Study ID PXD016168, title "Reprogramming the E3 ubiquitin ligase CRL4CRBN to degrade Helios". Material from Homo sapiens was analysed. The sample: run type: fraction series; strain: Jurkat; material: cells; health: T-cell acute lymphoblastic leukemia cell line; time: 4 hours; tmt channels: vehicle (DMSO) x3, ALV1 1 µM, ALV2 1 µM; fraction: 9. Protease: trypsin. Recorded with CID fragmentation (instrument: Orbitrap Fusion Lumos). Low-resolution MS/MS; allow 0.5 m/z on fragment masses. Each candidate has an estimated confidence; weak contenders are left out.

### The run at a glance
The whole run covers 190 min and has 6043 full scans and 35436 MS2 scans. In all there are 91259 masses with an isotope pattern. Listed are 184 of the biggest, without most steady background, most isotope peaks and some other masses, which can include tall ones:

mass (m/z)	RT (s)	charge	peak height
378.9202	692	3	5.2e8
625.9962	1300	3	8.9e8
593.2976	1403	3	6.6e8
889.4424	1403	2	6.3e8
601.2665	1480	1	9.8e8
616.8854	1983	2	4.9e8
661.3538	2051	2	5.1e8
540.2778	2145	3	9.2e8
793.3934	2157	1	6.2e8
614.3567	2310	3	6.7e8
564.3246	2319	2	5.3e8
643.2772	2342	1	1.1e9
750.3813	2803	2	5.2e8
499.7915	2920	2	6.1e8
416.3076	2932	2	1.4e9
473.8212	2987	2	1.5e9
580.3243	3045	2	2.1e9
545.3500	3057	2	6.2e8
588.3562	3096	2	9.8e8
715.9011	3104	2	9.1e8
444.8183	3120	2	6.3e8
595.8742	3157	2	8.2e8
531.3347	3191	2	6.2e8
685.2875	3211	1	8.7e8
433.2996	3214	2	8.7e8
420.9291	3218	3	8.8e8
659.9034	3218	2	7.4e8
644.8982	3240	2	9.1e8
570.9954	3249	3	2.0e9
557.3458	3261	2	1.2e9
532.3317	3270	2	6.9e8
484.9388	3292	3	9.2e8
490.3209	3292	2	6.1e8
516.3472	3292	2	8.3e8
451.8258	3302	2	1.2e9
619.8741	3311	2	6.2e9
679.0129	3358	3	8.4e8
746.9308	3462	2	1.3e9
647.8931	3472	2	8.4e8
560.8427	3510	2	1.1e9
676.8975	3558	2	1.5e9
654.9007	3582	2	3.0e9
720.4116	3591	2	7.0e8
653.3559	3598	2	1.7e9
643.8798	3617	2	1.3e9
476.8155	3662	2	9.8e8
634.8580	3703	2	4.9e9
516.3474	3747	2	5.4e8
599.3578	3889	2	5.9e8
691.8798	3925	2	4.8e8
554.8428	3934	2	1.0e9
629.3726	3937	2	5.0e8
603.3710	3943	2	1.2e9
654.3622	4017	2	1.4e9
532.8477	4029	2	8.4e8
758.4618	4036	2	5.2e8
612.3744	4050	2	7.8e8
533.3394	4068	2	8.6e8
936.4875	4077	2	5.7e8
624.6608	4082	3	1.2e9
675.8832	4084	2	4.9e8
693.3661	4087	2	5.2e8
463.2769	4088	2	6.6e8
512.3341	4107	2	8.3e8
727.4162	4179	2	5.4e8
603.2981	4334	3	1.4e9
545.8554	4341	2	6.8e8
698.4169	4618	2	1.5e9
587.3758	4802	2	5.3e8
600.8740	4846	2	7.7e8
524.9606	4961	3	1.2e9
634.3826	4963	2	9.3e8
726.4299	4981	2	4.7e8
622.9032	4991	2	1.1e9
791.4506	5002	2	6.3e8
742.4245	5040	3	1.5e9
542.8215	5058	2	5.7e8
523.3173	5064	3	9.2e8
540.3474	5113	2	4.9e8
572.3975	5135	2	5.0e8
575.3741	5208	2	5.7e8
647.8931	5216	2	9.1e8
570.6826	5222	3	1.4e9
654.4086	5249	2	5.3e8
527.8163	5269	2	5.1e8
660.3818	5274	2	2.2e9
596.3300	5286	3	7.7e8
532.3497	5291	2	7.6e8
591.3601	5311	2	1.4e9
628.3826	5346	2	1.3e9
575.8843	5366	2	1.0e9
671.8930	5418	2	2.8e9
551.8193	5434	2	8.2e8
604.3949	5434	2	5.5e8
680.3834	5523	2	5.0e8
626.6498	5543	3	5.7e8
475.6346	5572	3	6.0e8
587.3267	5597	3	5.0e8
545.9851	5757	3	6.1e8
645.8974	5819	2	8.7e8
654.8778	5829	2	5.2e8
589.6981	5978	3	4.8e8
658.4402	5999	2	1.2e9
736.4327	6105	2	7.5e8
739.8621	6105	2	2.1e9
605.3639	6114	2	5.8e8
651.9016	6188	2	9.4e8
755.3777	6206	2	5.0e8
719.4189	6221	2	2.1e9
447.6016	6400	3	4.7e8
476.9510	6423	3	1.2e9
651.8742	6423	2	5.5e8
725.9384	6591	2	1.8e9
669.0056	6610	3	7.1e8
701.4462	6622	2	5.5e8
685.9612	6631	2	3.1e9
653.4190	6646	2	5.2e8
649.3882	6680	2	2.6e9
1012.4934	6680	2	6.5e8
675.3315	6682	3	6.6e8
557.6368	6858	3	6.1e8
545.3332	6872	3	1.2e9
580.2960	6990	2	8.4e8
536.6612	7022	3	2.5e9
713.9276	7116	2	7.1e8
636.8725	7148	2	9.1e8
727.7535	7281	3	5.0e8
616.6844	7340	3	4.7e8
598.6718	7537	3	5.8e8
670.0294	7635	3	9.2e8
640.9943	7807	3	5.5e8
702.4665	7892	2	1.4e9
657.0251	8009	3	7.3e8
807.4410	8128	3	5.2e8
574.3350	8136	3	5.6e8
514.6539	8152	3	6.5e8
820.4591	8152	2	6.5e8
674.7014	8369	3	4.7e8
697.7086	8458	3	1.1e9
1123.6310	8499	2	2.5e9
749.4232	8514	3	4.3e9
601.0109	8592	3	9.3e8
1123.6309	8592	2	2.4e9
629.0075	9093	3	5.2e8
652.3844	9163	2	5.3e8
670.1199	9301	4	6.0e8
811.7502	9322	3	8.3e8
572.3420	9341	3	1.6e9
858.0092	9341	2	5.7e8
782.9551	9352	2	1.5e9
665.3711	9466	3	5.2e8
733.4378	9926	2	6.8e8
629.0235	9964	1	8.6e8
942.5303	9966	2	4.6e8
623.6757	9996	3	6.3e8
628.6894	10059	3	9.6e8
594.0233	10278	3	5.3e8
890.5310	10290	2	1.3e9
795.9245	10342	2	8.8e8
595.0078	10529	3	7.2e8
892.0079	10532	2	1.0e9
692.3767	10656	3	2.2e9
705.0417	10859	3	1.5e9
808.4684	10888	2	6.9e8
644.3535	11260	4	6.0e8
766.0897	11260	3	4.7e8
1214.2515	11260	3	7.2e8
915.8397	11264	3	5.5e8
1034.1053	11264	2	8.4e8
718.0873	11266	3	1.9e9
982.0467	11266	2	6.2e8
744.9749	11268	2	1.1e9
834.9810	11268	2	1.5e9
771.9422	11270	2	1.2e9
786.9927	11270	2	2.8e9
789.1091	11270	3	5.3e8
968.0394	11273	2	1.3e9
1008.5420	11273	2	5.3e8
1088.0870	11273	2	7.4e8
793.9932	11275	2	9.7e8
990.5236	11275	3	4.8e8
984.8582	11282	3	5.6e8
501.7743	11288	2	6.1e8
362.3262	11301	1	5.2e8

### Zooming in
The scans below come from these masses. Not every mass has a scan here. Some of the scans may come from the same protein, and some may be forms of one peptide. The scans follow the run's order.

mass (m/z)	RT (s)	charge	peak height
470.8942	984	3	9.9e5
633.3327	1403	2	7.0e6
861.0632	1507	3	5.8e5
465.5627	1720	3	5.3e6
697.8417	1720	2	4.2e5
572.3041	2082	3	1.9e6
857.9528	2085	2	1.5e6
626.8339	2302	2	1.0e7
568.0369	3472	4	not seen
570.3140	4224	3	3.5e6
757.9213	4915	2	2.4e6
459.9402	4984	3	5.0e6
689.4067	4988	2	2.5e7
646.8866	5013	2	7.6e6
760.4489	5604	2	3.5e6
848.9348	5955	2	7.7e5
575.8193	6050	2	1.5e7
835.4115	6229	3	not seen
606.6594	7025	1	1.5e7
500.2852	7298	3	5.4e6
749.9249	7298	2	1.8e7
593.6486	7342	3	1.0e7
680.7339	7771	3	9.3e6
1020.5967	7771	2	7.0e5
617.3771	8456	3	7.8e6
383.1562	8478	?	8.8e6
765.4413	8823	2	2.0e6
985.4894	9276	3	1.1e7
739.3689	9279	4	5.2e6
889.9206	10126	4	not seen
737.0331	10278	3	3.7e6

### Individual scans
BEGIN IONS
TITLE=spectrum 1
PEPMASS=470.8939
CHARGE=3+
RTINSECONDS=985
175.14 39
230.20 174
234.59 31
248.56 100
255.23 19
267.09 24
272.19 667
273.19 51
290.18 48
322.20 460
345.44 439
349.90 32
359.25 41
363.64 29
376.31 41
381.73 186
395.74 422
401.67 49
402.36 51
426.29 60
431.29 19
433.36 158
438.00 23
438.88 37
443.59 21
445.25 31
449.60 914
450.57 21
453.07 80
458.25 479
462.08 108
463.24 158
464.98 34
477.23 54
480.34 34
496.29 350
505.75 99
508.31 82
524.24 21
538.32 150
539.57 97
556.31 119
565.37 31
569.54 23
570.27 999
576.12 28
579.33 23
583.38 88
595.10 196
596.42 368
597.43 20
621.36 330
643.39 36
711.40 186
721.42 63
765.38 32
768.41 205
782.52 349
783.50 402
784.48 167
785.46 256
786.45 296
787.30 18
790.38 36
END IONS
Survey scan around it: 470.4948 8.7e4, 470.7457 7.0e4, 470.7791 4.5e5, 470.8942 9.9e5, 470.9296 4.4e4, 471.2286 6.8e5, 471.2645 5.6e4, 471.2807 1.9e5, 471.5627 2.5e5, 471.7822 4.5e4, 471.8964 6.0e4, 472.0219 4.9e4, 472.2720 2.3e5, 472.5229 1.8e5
Likeliest peptide: [+229.1629]-EHM[+15.9949]FYGEPR (prob. 0.99)
Labelled peaks:
175.14 → y1
248.56 → b2 2+
272.19 → y2
322.20 → b3 2+
359.25 → b1
395.74 → b4 2+
458.25 → y4 or y7 2+
477.23 → b5 2+
496.29 → b2
505.75 → b6 2+
570.27 → b7 2+
621.36 → y5
643.39 → b3
768.41 → y6
790.38 → b4

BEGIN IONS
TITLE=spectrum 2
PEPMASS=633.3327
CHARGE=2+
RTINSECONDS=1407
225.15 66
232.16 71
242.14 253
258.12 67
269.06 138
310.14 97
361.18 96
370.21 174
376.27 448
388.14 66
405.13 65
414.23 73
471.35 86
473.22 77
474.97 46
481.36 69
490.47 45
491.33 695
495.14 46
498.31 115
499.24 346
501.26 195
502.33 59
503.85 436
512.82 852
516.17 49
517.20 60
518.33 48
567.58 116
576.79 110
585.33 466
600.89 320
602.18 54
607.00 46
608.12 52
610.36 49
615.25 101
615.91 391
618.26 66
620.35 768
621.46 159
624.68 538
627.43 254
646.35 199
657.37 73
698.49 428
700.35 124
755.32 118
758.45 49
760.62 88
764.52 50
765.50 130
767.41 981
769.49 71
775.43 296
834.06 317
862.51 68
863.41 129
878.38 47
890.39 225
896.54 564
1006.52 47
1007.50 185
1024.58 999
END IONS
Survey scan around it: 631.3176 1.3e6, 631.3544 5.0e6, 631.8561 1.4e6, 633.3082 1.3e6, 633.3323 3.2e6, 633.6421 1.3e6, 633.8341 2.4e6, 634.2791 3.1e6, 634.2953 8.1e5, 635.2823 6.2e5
Likeliest peptide: LQQEFEDK[+229.1629] (prob. 0.99)
Labelled peaks:
225.15 → b2-NH3
242.14 → b2
370.21 → b3
376.27 → y1
473.22 → y2-H2O
481.36 → b4-H2O
491.33 → y2
499.24 → b4
512.82 → y6 2+
576.79 → y7 2+
620.35 → y3
621.46 → y3 iso1
624.68 → parent-H2O 2+
646.35 → b5
758.45 → b6-NH3
767.41 → y4
775.43 → b6
878.38 → y5-H2O
890.39 → b7
896.54 → y5
1006.52 → y6-H2O
1007.50 → y6-NH3
1024.58 → y6

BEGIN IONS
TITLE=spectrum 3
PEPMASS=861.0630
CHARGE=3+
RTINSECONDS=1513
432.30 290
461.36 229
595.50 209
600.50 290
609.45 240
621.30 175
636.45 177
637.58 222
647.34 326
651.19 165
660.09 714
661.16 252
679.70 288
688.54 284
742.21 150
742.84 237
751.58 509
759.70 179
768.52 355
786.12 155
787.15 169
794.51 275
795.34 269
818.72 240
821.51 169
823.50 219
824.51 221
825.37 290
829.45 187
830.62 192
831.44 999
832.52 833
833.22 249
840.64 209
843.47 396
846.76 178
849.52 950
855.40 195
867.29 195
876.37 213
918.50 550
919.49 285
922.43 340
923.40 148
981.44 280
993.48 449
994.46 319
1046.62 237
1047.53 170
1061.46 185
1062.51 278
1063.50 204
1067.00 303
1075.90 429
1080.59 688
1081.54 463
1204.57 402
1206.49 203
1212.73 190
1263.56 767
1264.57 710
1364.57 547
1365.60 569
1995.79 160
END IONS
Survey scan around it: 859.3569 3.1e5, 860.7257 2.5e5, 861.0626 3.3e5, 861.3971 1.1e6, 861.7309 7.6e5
Likeliest peptide: [+229.1629]-SDSQFQASHTGC[+57.0215]QSPLC[+57.0215]SAQR (prob. 0.99)
Labelled peaks:
432.30 → b2
461.36 → y4
609.45 → b9 2+
621.30 → y5
647.34 → b4
660.09 → b10 2+
688.54 → b11 2+ or y18 3+
751.58 → y13 2+
768.52 → b12 2+
794.51 → b5
821.51 → y15-H2O 2+
823.50 → b13-H2O 2+
830.62 → y15 2+
831.44 → y7
855.40 → parent-H2O 3+
876.37 → b14 2+
918.50 → y8
919.49 → y8 iso1
922.43 → b6
923.40 → b6 iso1
981.44 → b16 2+
993.48 → b7
994.46 → b7 iso1
1046.62 → y9
1047.53 → y9 iso1
1061.46 → b17 2+
1062.51 → b8-H2O
1075.90 → y19 2+
1080.59 → b8
1081.54 → b8 iso1
1206.49 → y10
1263.56 → y11
1264.57 → y11 iso1
1364.57 → y12
1365.60 → y12 iso1

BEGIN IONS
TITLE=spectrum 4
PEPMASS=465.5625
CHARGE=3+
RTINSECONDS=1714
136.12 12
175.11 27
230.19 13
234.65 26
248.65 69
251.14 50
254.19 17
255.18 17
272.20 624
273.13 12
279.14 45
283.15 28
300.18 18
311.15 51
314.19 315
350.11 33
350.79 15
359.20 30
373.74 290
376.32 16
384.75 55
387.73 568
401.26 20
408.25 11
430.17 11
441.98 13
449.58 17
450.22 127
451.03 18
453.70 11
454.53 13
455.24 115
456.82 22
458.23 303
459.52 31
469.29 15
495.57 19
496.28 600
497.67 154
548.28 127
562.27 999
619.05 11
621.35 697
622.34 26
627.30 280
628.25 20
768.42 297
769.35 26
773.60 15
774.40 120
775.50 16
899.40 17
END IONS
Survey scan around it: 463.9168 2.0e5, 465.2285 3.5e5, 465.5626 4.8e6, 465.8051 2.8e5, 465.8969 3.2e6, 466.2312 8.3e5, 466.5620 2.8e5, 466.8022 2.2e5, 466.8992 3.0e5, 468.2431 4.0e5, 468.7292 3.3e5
Relative to scan 1, this peptide measures about 15.99 Da lighter. The peaks in common include that scan's b1, b2, b2 2+, y1, y2, y5 and y6. Moved by the same mass, divided by the ion's charge: that scan's b3 to 627.30, b3 2+ to 314.19, b4 to 774.40, b4 2+ to 387.73, b6 2+ to 497.67.
Likeliest peptide: [+229.1629]-EHMFYGEPR (prob. 0.99)
Labelled peaks:
175.11 → y1
248.65 → b2 2+
272.20 → y2
311.15 → y5 2+
314.19 → b3 2+
359.20 → b1
384.75 → y6 2+
387.73 → b4 2+
450.22 → y7 2+
458.23 → y4
459.52 → parent-H2O 3+
496.28 → b2
497.67 → b6 2+
562.27 → b7 2+
621.35 → y5
622.34 → y5 iso1
627.30 → b3
628.25 → b3 iso1
768.42 → y6
769.35 → y6 iso1
774.40 → b4
775.50 → b4 iso1
899.40 → y7

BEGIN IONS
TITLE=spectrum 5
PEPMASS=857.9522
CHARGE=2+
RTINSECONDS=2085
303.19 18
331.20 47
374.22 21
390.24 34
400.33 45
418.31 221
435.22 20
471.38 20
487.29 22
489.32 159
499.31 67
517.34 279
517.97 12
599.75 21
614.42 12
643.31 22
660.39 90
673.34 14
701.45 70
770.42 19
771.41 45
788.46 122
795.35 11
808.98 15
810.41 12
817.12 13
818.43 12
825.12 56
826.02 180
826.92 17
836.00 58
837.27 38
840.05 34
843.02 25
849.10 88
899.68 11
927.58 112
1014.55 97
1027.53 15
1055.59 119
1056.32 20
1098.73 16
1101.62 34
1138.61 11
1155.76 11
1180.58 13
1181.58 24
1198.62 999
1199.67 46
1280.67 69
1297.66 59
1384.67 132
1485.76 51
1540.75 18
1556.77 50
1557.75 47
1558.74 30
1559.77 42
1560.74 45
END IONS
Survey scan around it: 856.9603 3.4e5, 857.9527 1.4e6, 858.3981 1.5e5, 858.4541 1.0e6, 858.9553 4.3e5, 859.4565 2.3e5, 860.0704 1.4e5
Likeliest peptide: [+229.1629]-TSVPSPEQPQPYR (prob. 0.99)
Labelled peaks:
331.20 → b1
390.24 → a2
400.33 → b2-H2O
418.31 → b2
435.22 → y3
489.32 → a3
499.31 → b3-H2O
517.34 → b3
599.75 → y10 2+
614.42 → b4
643.31 → y5-NH3
660.39 → y5
701.45 → b5
771.41 → y6-NH3
788.46 → y6
849.10 → parent-H2O 2+
927.58 → b7
1014.55 → y8
1055.59 → b8
1101.62 → y9
1180.58 → y10-H2O
1181.58 → y10-NH3
1198.62 → y10
1199.67 → y10 iso1
1297.66 → y11
1384.67 → y12

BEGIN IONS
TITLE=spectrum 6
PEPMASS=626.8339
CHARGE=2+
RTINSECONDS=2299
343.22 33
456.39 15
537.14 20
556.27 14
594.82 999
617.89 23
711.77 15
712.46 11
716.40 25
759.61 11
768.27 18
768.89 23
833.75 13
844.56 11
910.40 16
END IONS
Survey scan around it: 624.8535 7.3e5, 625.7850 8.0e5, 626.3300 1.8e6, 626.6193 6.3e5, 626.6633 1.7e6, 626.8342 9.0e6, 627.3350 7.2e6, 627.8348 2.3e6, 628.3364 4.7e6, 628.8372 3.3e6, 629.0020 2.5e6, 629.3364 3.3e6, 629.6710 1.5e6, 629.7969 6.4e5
Likeliest peptide: [+229.1629]-IIMEQSM[+15.9949]R (prob. 0.90)
Labelled peaks:
343.22 → b1
537.14 → y4
617.89 → parent-H2O 2+
716.40 → b4
844.56 → b5

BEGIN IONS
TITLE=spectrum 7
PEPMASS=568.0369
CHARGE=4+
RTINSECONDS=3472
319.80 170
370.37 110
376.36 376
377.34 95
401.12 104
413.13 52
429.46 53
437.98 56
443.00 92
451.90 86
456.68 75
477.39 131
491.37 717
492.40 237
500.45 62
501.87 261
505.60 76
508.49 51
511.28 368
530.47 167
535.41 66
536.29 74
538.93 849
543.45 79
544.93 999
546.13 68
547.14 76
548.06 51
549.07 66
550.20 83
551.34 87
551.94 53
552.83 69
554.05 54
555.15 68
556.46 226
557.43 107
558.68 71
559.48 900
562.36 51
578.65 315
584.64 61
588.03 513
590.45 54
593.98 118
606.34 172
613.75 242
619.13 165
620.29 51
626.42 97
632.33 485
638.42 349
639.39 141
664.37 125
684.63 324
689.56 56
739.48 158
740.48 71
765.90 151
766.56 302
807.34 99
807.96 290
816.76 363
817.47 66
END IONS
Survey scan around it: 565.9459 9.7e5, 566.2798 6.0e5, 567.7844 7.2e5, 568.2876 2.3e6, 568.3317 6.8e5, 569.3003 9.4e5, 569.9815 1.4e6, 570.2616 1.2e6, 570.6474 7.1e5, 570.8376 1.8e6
Likeliest peptide: [+229.1629]-ANANHHSFQMYTFDK[+229.1629] (prob. 0.99)
Labelled peaks:
319.80 → y3 2+
370.37 → y4 2+ or b8 3+
376.36 → y1
377.34 → y1 iso1
451.90 → y5 2+
491.37 → y2
492.40 → y2 iso1
511.28 → b11 3+
544.93 → b12 3+
593.98 → b13 3+
619.13 → b9 2+ or y13 3+
632.33 → b14 3+
638.42 → y3
639.39 → y3 iso1
684.63 → b10 2+
739.48 → y4
740.48 → y4 iso1
765.90 → b11 2+
816.76 → b12 2+

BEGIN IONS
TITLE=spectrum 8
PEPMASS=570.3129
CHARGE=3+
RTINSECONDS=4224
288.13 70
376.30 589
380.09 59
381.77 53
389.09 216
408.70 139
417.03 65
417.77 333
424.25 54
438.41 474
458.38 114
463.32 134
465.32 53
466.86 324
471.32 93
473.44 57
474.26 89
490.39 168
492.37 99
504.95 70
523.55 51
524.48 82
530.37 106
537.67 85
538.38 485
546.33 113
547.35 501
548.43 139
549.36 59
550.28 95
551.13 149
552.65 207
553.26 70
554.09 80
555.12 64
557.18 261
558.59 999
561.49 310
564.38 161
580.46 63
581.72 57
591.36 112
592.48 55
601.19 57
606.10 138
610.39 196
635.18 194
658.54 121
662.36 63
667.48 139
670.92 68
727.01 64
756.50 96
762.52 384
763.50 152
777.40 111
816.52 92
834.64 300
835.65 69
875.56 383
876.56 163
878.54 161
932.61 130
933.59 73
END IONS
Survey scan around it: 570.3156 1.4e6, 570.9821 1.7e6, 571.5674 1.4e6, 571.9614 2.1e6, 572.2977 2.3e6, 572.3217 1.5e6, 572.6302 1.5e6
Likeliest peptide: [+229.1629]-TSAQAASSQSANK[+229.1629] (prob. 0.45) / [+229.1629]-GFLHTWAGM[+15.9949]SK[+229.1629] (prob. 0.05)
Another sequence also explains some of the peaks.
Labelled peaks (first sequence):
376.30 → y1
458.38 → b8-H2O 2+
471.32 → b3-H2O
490.39 → y2
561.49 → y3
564.38 → parent-H2O 3+
610.39 → b11 2+
658.54 → b12-H2O 2+
667.48 → b12 2+

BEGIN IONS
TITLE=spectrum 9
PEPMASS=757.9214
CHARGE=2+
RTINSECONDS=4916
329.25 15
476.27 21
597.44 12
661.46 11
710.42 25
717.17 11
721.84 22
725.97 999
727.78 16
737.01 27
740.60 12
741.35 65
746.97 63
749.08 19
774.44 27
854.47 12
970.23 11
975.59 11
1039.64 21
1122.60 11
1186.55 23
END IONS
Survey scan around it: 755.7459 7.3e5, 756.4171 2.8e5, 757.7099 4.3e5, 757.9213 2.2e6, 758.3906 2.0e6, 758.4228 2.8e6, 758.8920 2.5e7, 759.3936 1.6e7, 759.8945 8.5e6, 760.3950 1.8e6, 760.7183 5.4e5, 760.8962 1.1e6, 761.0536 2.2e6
Likeliest peptide: [+229.1629]-VGQM[+15.9949]LPPAPGFR (prob. 0.90)
Labelled peaks:
329.25 → b1
476.27 → y4
741.35 → y7
774.44 → b5
1039.64 → b8
1186.55 → y11

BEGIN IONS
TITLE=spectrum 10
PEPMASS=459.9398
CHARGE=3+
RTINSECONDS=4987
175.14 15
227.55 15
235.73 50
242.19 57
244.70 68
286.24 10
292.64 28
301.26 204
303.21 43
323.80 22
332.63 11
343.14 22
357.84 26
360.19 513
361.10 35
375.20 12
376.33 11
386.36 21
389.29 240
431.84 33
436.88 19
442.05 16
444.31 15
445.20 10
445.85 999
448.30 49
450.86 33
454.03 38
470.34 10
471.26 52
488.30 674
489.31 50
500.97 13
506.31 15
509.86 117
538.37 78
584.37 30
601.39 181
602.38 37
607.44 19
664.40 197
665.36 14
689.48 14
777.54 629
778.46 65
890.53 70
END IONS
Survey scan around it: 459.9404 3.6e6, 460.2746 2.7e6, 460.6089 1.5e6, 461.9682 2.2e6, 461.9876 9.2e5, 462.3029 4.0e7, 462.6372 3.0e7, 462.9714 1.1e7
Likeliest peptide: [+229.1629]-LYTGLIQGQR (prob. 0.99)
Labelled peaks:
244.70 → y4 2+
301.26 → y5 2+
303.21 → y2
357.84 → y6 2+
360.19 → y3
361.10 → y3 iso1
386.36 → y7 2+
389.29 → b5 2+
445.85 → b6 2+
454.03 → parent-H2O 3+
471.26 → y4-NH3
488.30 → y4
489.31 → y4 iso1
509.86 → b7 2+
538.37 → b8 2+
584.37 → y5-NH3
601.39 → y5
607.44 → b3
664.40 → b4
665.36 → b4 iso1
777.54 → b5
778.46 → b5 iso1
890.53 → b6

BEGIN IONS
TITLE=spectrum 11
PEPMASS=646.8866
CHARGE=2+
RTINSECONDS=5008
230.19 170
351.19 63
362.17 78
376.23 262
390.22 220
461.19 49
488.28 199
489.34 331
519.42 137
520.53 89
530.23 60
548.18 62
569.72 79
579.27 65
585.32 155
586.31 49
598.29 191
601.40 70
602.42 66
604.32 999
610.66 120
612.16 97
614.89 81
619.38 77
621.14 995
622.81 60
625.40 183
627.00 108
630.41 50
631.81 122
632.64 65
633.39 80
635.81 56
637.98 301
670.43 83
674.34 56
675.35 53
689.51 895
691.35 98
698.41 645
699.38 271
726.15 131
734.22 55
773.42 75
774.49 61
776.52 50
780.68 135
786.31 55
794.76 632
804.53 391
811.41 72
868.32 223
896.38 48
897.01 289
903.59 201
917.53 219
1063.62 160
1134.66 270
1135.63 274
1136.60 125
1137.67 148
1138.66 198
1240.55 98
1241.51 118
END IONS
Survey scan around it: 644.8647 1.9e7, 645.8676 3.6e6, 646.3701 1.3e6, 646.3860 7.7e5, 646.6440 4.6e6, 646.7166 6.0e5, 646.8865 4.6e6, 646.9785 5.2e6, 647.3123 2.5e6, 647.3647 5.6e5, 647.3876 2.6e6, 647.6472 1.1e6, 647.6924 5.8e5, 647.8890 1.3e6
Likeliest peptide: [+229.1629]-C[+57.0215]VDSLLK[+229.1629] (prob. 0.99)
Labelled peaks:
362.17 → a1
376.23 → y1
390.22 → b1
461.19 → a2
489.34 → y2 or b2
604.32 → b3
637.98 → parent-H2O 2+
674.34 → b4-NH3
689.51 → y4
691.35 → b4
776.52 → a5
786.31 → b5-H2O
804.53 → y5
903.59 → y6
917.53 → b6

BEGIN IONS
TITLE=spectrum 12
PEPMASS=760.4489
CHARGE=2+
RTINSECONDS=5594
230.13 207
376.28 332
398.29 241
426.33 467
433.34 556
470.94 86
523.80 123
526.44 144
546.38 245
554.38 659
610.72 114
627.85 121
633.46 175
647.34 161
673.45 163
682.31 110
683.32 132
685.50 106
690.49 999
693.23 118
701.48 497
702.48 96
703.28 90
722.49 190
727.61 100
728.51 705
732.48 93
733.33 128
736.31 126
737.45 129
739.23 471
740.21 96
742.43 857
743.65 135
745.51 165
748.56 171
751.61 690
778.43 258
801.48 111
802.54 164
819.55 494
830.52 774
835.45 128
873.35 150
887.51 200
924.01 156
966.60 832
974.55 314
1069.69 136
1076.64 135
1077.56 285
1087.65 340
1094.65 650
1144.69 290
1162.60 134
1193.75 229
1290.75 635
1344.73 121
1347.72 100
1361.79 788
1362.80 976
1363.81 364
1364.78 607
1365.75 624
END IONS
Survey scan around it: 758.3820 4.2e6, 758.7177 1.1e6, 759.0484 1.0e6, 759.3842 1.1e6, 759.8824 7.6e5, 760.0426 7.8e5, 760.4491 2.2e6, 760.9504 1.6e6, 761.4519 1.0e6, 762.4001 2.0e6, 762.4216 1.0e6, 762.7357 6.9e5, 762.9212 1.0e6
Likeliest peptide: [+229.1629]-PVQFEGSLGK[+229.1629] (prob. 0.99)
Labelled peaks:
376.28 → y1
398.29 → a2
426.33 → b2
433.34 → y2
526.44 → a3
546.38 → y3
554.38 → b3
633.46 → y4
673.45 → a4 or y5-NH3
690.49 → y5
701.48 → b4
702.48 → b4 iso1
751.61 → parent-H2O 2+
801.48 → y6-H2O
802.54 → y6-NH3 or a5
819.55 → y6
830.52 → b5
887.51 → b6
966.60 → y7
974.55 → b7
1069.69 → b8-H2O
1076.64 → y8-H2O
1087.65 → b8
1094.65 → y8
1144.69 → b9
1193.75 → y9

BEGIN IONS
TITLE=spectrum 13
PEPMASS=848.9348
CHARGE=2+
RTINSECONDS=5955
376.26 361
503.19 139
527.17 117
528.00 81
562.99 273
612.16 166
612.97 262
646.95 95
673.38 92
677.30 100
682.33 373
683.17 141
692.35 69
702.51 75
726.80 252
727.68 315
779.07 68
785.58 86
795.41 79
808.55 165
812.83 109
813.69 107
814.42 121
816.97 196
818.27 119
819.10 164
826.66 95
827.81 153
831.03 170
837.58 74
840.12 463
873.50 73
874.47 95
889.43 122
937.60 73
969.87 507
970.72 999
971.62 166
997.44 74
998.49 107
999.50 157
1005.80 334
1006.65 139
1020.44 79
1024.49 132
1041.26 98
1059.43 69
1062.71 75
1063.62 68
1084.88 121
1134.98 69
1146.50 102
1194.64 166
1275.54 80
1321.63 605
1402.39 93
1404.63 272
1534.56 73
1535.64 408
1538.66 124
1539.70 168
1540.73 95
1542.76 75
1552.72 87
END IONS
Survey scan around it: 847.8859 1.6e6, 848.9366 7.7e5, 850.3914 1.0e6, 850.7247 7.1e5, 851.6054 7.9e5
Likeliest peptide: [+229.1629]-SGEGISEMWDK[+229.1629] (prob. 0.99)
Labelled peaks:
376.26 → y1
503.19 → b3
673.38 → b5
677.30 → y3
808.55 → y4
840.12 → parent-H2O 2+
889.43 → b7
937.60 → y5
1020.44 → b8
1024.49 → y6
1194.64 → y8
1321.63 → b10

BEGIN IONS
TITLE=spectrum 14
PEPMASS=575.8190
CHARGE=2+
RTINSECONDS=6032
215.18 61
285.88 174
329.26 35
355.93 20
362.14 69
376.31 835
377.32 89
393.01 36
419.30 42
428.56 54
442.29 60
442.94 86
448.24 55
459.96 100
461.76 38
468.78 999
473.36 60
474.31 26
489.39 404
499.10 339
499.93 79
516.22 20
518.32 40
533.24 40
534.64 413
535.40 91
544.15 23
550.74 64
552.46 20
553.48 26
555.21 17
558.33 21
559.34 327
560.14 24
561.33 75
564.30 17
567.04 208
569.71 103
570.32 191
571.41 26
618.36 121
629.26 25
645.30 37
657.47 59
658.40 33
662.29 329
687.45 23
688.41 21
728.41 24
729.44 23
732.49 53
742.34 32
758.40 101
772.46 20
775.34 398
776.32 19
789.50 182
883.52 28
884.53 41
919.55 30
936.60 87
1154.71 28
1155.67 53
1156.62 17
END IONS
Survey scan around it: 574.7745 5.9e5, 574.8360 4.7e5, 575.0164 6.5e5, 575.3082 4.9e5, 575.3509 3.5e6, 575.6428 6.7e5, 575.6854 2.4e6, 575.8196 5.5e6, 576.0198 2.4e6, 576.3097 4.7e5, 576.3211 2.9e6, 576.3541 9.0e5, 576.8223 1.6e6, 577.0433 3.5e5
Likeliest peptide: none found

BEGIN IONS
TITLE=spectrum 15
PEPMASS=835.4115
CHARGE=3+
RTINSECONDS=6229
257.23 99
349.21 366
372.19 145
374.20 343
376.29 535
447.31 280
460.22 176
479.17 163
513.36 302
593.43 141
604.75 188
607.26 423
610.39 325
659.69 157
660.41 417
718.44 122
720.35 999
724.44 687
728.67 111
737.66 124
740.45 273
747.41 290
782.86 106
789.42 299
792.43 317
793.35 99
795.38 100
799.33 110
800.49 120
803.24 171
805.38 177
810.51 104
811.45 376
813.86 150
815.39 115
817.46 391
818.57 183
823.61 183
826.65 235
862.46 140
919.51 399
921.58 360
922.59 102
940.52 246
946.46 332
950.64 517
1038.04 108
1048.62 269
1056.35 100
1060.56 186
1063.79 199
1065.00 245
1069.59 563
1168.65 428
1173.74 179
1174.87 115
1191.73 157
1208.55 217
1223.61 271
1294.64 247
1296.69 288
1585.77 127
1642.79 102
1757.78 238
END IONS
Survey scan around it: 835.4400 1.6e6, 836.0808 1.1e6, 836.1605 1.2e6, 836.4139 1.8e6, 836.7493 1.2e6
Likeliest peptide: [+229.1629]-TVYFAEEVQC[+57.0215]EGN[+0.9840]SFHK[+229.1629] (prob. 0.99)
Labelled peaks:
257.23 → y2 2+
374.20 → y4 2+
376.29 → y1
460.22 → y6 2+
513.36 → y2
593.43 → b3
604.75 → y8 2+
660.41 → y3
718.44 → y10 2+
740.45 → b4
747.41 → y4
782.86 → y11 2+
811.45 → b5
862.46 → y5
919.51 → y6
940.52 → b6
1038.04 → y15 2+
1048.62 → y7
1065.00 → b16 2+
1069.59 → b7
1168.65 → b8
1208.55 → y8
1296.69 → b9
1585.77 → b11
1642.79 → b12
1757.78 → b13

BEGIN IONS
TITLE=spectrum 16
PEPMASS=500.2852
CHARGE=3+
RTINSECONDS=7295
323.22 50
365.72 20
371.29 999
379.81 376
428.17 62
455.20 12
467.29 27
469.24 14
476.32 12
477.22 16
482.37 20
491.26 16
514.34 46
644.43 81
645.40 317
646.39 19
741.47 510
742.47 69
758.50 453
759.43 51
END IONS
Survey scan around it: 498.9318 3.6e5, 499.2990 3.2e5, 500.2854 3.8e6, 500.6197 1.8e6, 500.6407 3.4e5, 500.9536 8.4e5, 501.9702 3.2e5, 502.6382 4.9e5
Against scan 9, this peptide measures about 15.99 Da lighter. Recurring here: that scan's y4 and y7. Moved by the same mass: that scan's b5 to 758.50.
Likeliest peptide: [+229.1629]-VGQMLPPAPGFR (prob. 0.90)
Labelled peaks:
371.29 → y7 2+
379.81 → b5 2+
476.32 → y4
514.34 → b3
644.43 → y6
645.40 → b4
646.39 → b4 iso1
741.47 → y7
742.47 → y7 iso1
758.50 → b5
759.43 → b5 iso1

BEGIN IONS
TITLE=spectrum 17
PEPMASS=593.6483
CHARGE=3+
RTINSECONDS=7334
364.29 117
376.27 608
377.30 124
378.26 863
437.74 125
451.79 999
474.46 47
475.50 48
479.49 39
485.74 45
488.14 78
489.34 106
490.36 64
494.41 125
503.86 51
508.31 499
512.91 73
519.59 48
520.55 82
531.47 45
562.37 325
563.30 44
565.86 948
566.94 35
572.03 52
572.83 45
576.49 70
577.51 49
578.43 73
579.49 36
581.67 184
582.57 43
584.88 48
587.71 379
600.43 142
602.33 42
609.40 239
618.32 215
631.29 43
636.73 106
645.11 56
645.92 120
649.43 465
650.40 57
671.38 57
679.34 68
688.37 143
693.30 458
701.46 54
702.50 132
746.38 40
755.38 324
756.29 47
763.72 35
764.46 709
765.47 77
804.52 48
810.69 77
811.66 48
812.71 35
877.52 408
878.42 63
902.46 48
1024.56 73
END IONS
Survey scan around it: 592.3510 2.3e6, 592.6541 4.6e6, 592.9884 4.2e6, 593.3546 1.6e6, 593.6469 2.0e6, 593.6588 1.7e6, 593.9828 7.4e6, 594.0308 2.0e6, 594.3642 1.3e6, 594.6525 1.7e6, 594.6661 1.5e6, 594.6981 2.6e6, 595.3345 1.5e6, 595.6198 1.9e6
Likeliest peptide: [+229.1629]-QMEHFLDSWK[+229.1629] (prob. 0.99)
Labelled peaks:
376.27 → y1
377.30 → y1 iso1
378.26 → b4 2+
451.79 → b5 2+
489.34 → b2
508.31 → b6 2+
512.91 → y6 2+
562.37 → y2
563.30 → y2 iso1
565.86 → b7 2+
581.67 → y7 2+
587.71 → parent-H2O 3+
600.43 → b8-H2O 2+ or b3-H2O
609.40 → b8 2+
618.32 → b3
645.92 → y8 2+
649.43 → y3
650.40 → y3 iso1
693.30 → b9-H2O 2+
702.50 → b9 2+ or y9-H2O 2+
746.38 → y4-H2O
755.38 → b4
756.29 → b4 iso1
764.46 → y4
765.47 → y4 iso1
877.52 → y5
878.42 → y5 iso1
902.46 → b5
1024.56 → y6

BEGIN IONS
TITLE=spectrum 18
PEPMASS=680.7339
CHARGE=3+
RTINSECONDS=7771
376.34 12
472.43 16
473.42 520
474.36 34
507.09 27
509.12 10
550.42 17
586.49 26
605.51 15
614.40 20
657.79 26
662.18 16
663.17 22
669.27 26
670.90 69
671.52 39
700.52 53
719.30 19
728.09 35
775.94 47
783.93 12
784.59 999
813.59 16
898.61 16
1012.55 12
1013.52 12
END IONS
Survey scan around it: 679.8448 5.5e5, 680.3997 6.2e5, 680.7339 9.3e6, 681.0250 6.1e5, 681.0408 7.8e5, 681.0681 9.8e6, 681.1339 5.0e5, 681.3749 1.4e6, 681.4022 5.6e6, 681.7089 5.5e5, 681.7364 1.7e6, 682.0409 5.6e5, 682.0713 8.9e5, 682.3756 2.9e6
Likeliest peptide: [+229.1629]-EQALNLNSQLNIPK[+229.1629] (prob. 0.99)
Labelled peaks:
376.34 → y1
473.42 → y2
474.36 → y2 iso1
507.09 → b7 2+
586.49 → y3
614.40 → b9 2+
670.90 → b10 2+
671.52 → b4
700.52 → y4
728.09 → b11 2+
784.59 → b12 2+
813.59 → y5
898.61 → b6

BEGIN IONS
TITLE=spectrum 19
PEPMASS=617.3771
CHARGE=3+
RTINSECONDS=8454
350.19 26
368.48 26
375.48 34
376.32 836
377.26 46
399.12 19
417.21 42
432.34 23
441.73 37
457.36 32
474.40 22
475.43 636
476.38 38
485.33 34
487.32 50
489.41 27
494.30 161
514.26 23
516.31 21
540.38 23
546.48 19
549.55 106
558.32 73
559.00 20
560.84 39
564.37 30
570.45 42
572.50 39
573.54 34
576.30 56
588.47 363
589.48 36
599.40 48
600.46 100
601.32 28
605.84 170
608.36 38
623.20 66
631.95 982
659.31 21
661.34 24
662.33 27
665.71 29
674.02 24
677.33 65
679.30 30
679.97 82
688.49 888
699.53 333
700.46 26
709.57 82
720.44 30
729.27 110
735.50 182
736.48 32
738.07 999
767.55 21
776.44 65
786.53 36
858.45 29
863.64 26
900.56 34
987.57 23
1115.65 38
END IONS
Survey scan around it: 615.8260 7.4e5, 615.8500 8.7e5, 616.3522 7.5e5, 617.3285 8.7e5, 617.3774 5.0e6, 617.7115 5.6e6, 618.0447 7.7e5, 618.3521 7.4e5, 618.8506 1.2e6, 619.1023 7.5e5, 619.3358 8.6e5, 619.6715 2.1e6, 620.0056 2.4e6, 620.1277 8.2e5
Likeliest peptide: [+229.1629]-SAVLVSNSQFLVK[+229.1629] (prob. 0.90)
Labelled peaks:
376.32 → y1
377.26 → y1 iso1
457.36 → y2-H2O
475.43 → y2
476.38 → y2 iso1
487.32 → b3
494.30 → b8 2+
549.55 → b9-H2O 2+
558.32 → b9 2+
570.45 → y3-H2O
588.47 → y3
589.48 → y3 iso1
600.46 → b4
601.32 → b4 iso1
631.95 → b10 2+
688.49 → b11 2+
699.53 → b5
700.46 → b5 iso1
729.27 → b12-H2O 2+
735.50 → y4
736.48 → y4 iso1
738.07 → b12 2+
767.55 → y12 2+
786.53 → b6
863.64 → y5
900.56 → b7
987.57 → b8
1115.65 → b9

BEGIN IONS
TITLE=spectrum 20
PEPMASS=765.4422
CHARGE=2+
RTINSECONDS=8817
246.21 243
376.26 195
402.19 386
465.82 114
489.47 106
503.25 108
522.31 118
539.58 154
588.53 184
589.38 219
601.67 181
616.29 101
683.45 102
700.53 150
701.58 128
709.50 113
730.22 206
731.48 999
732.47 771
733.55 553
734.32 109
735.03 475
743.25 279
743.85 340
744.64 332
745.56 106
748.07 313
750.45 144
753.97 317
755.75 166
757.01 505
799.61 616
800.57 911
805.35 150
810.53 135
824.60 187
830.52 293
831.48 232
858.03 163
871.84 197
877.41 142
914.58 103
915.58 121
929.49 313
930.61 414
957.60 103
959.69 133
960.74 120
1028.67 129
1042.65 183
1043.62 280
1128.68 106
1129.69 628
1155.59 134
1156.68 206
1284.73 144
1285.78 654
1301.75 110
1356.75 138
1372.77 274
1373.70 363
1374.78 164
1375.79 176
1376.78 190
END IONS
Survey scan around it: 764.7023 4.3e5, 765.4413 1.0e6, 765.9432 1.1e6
Likeliest peptide: [+229.1629]-GDTLDVVLLEAR (prob. 0.99)
Labelled peaks:
246.21 → y2
402.19 → b2
503.25 → b3
588.53 → a4
616.29 → b4
683.45 → y6-NH3
700.53 → y6
731.48 → b5
799.61 → y7
830.52 → b6
914.58 → y8
929.49 → b7
1042.65 → b8
1128.68 → y10
1155.59 → b9
1284.73 → b10

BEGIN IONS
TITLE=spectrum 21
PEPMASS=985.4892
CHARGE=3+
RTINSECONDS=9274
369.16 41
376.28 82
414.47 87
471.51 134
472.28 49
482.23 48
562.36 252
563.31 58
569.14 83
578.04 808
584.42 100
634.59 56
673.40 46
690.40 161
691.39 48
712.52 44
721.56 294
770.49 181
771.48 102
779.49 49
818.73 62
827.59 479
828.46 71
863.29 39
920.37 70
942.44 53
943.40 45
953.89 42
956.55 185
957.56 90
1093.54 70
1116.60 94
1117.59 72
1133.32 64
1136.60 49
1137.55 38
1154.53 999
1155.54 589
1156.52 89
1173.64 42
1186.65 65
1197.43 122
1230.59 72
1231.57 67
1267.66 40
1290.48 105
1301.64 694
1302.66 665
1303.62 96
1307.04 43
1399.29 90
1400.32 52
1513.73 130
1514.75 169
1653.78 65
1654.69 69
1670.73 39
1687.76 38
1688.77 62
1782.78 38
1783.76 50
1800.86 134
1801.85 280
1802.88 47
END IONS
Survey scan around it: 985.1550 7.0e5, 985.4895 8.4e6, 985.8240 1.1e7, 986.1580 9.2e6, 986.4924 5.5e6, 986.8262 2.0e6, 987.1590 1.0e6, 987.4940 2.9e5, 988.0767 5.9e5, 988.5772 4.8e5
Likeliest peptide: [+229.1629]-LQLWWC[+57.0215]GGAPDSSIPDDHQGEK[+229.1629] (prob. 0.99)
Labelled peaks:
376.28 → y1
414.47 → y5 2+
471.51 → b2 or y6 2+
562.36 → y3
563.31 → y3 iso1
578.04 → y8 2+
584.42 → b3
673.40 → y4-NH3
690.40 → y4
691.39 → y4 iso1
712.52 → y11-H2O 2+
721.56 → y11 2+
770.49 → b4
771.48 → b4 iso1
827.59 → y13 2+ or y5
942.44 → y6
956.55 → b5
957.56 → b5 iso1
1116.60 → b6
1117.59 → b6 iso1
1133.32 → b18 2+
1136.60 → y8-H2O
1154.53 → y8
1155.54 → y8 iso1
1173.64 → b7
1197.43 → b19 2+
1230.59 → b8
1231.57 → b8 iso1
1267.66 → y9
1290.48 → b21 2+
1301.64 → b9
1302.66 → b9 iso1
1513.73 → b11
1653.78 → y13
1654.69 → y13 iso1
1687.76 → b13
1800.86 → b14

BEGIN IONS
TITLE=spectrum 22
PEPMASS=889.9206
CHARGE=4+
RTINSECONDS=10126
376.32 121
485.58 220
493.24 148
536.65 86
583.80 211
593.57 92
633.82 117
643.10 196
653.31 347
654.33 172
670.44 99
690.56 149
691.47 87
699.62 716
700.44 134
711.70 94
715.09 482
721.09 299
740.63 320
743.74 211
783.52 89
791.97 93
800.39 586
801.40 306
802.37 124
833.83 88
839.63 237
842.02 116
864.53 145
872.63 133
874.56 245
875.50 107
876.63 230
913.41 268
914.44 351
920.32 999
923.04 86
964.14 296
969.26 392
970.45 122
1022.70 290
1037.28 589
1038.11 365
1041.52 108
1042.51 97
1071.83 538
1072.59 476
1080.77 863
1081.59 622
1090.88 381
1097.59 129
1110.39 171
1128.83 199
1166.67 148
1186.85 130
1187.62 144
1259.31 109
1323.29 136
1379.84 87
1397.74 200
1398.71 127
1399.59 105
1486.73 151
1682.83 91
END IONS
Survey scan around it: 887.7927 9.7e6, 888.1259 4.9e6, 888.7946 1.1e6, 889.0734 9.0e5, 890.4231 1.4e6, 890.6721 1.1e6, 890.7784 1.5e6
Likeliest peptide: [+229.1629]-AYNHLDELTAAHSLC[+57.0215]FSPDGSQLFC[+57.0215]GFNR (prob. 0.99)
Labelled peaks:
493.24 → y4
593.57 → b8 2+ or y10 2+
653.31 → y5
654.33 → y5 iso1
699.62 → y12 2+
715.09 → b11 2+
783.52 → b12 2+
800.39 → y6
801.40 → y6 iso1
839.63 → b21 3+
874.56 → b14-H2O 2+
913.41 → y7
969.26 → b24 3+
1037.28 → b16 2+
1041.52 → y8
1080.77 → b17 2+
1186.85 → y21 2+ or b19 2+
1397.74 → y12
1398.71 → y12 iso1
1682.83 → b28-H2O 2+

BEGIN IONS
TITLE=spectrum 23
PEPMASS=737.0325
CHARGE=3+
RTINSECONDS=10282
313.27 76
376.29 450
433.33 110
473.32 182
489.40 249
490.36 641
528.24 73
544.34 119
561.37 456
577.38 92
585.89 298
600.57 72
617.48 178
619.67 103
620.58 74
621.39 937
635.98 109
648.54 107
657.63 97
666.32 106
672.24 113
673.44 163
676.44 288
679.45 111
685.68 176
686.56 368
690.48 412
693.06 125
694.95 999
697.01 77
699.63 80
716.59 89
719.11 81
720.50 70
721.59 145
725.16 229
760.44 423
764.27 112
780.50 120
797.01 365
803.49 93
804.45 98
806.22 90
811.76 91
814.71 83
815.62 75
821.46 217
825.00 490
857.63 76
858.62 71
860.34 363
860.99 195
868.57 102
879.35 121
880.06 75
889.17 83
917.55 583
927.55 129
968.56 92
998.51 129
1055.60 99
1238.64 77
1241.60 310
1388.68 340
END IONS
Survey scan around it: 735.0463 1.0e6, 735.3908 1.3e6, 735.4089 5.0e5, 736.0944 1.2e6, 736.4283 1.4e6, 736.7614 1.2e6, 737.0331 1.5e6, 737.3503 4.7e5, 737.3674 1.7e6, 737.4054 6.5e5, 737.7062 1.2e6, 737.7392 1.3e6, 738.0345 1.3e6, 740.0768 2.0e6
Likeliest peptide: [+229.1629]-C[+57.0215]LYNFQDAFMEANK[+229.1629] (prob. 0.99)
Labelled peaks:
376.29 → y1
473.32 → y2-NH3
490.36 → y2
528.24 → b6 2+
544.34 → y3-NH3
561.37 → y3
585.89 → b7 2+
621.39 → b8 2+
666.32 → b3
673.44 → y4-NH3
690.48 → y4
694.95 → b9 2+
760.44 → b10 2+
780.50 → b4
803.49 → y5-H2O
804.45 → y5-NH3
821.46 → y5
825.00 → b11 2+
860.34 → b12 2+
917.55 → b13 2+
927.55 → b5
968.56 → y6
1055.60 → b6
1241.60 → b8
1388.68 → b9

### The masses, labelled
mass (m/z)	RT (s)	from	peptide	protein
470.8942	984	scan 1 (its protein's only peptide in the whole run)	[+229.1629]-EHM[+15.9949]FYGEPR	MAGEA9 (rests on one peptide)
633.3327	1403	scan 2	LQQEFEDK[+229.1629]	MYO18A
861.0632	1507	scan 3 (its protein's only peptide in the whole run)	[+229.1629]-SDSQFQASHTGC[+57.0215]QSPLC[+57.0215]SAQR	MTNAP1 (rests on one peptide)
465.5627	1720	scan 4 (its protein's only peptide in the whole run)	[+229.1629]-EHMFYGEPR	MAGEA9 (rests on one peptide)
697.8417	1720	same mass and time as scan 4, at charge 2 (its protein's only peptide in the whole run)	[+229.1629]-EHMFYGEPR	MAGEA9 (rests on one peptide)
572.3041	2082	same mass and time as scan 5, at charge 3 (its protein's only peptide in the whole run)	[+229.1629]-TSVPSPEQPQPYR	DENND1A (rests on one peptide)
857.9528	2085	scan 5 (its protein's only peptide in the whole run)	[+229.1629]-TSVPSPEQPQPYR	DENND1A (rests on one peptide)
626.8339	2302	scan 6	[+229.1629]-IIMEQSM[+15.9949]R	RNF213
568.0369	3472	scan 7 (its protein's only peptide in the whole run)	[+229.1629]-ANANHHSFQMYTFDK[+229.1629]	VAV2 (rests on one peptide)
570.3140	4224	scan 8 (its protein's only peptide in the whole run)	[+229.1629]-TSAQAASSQSANK[+229.1629] (only a guess)	TMEM131, if the peptide is right (rests on one peptide)
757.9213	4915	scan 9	[+229.1629]-VGQM[+15.9949]LPPAPGFR	PATL1
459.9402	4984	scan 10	[+229.1629]-LYTGLIQGQR	MMAA
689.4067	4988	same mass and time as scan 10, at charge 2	[+229.1629]-LYTGLIQGQR	MMAA
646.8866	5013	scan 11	[+229.1629]-C[+57.0215]VDSLLK[+229.1629]	RNF213
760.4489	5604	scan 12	[+229.1629]-PVQFEGSLGK[+229.1629]	PATL1
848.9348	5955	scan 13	[+229.1629]-SGEGISEMWDK[+229.1629]	MMAA
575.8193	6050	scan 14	unlabelled	-
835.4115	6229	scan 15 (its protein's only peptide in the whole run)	[+229.1629]-TVYFAEEVQC[+57.0215]EGN[+0.9840]SFHK[+229.1629]	CSRP1 (rests on one peptide)
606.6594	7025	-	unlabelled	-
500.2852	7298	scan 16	[+229.1629]-VGQMLPPAPGFR	PATL1
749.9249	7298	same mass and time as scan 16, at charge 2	[+229.1629]-VGQMLPPAPGFR	PATL1
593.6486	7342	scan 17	[+229.1629]-QMEHFLDSWK[+229.1629]	RNF213
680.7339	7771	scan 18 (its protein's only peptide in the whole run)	[+229.1629]-EQALNLNSQLNIPK[+229.1629]	BBS9 (rests on one peptide)
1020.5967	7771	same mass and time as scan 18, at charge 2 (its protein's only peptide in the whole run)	[+229.1629]-EQALNLNSQLNIPK[+229.1629]	BBS9 (rests on one peptide)
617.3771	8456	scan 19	[+229.1629]-SAVLVSNSQFLVK[+229.1629]	-
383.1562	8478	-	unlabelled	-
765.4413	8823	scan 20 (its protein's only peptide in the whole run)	[+229.1629]-GDTLDVVLLEAR	TAF3 (rests on one peptide)
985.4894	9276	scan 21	[+229.1629]-LQLWWC[+57.0215]GGAPDSSIPDDHQGEK[+229.1629]	WRAP53
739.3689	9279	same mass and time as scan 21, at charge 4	[+229.1629]-LQLWWC[+57.0215]GGAPDSSIPDDHQGEK[+229.1629]	WRAP53
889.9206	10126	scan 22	[+229.1629]-AYNHLDELTAAHSLC[+57.0215]FSPDGSQLFC[+57.0215]GFNR	WRAP53
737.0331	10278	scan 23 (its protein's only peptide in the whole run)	[+229.1629]-C[+57.0215]LYNFQDAFMEANK[+229.1629]	FAM193A (rests on one peptide)

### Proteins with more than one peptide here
- Scans 6, 11 and 17: 3 peptides of E3 ubiquitin-protein ligase RNF213 (RNF213, Q63HN8). These scans cover residues 1156-1162, 1679-1688 and 1780-1787 of its 5207 residues.
- Scans 9, 12 and 16: 2 peptides of Protein PAT1 homolog 1 (PATL1, Q86TB9). These scans cover residues 305-316 and 475-484 of its 770 residues.
- Scans 10 and 13: 2 peptides of Methylmalonic aciduria type A protein, mitochondrial (MMAA, Q8IVH4). These scans cover residues 89-98 and 331-341 of its 418 residues.
- Scans 21 and 22: 2 peptides of Telomerase Cajal body protein 1 (WRAP53, Q9BUR4). These scans cover residues 270-298 and 514-535 of its 548 residues.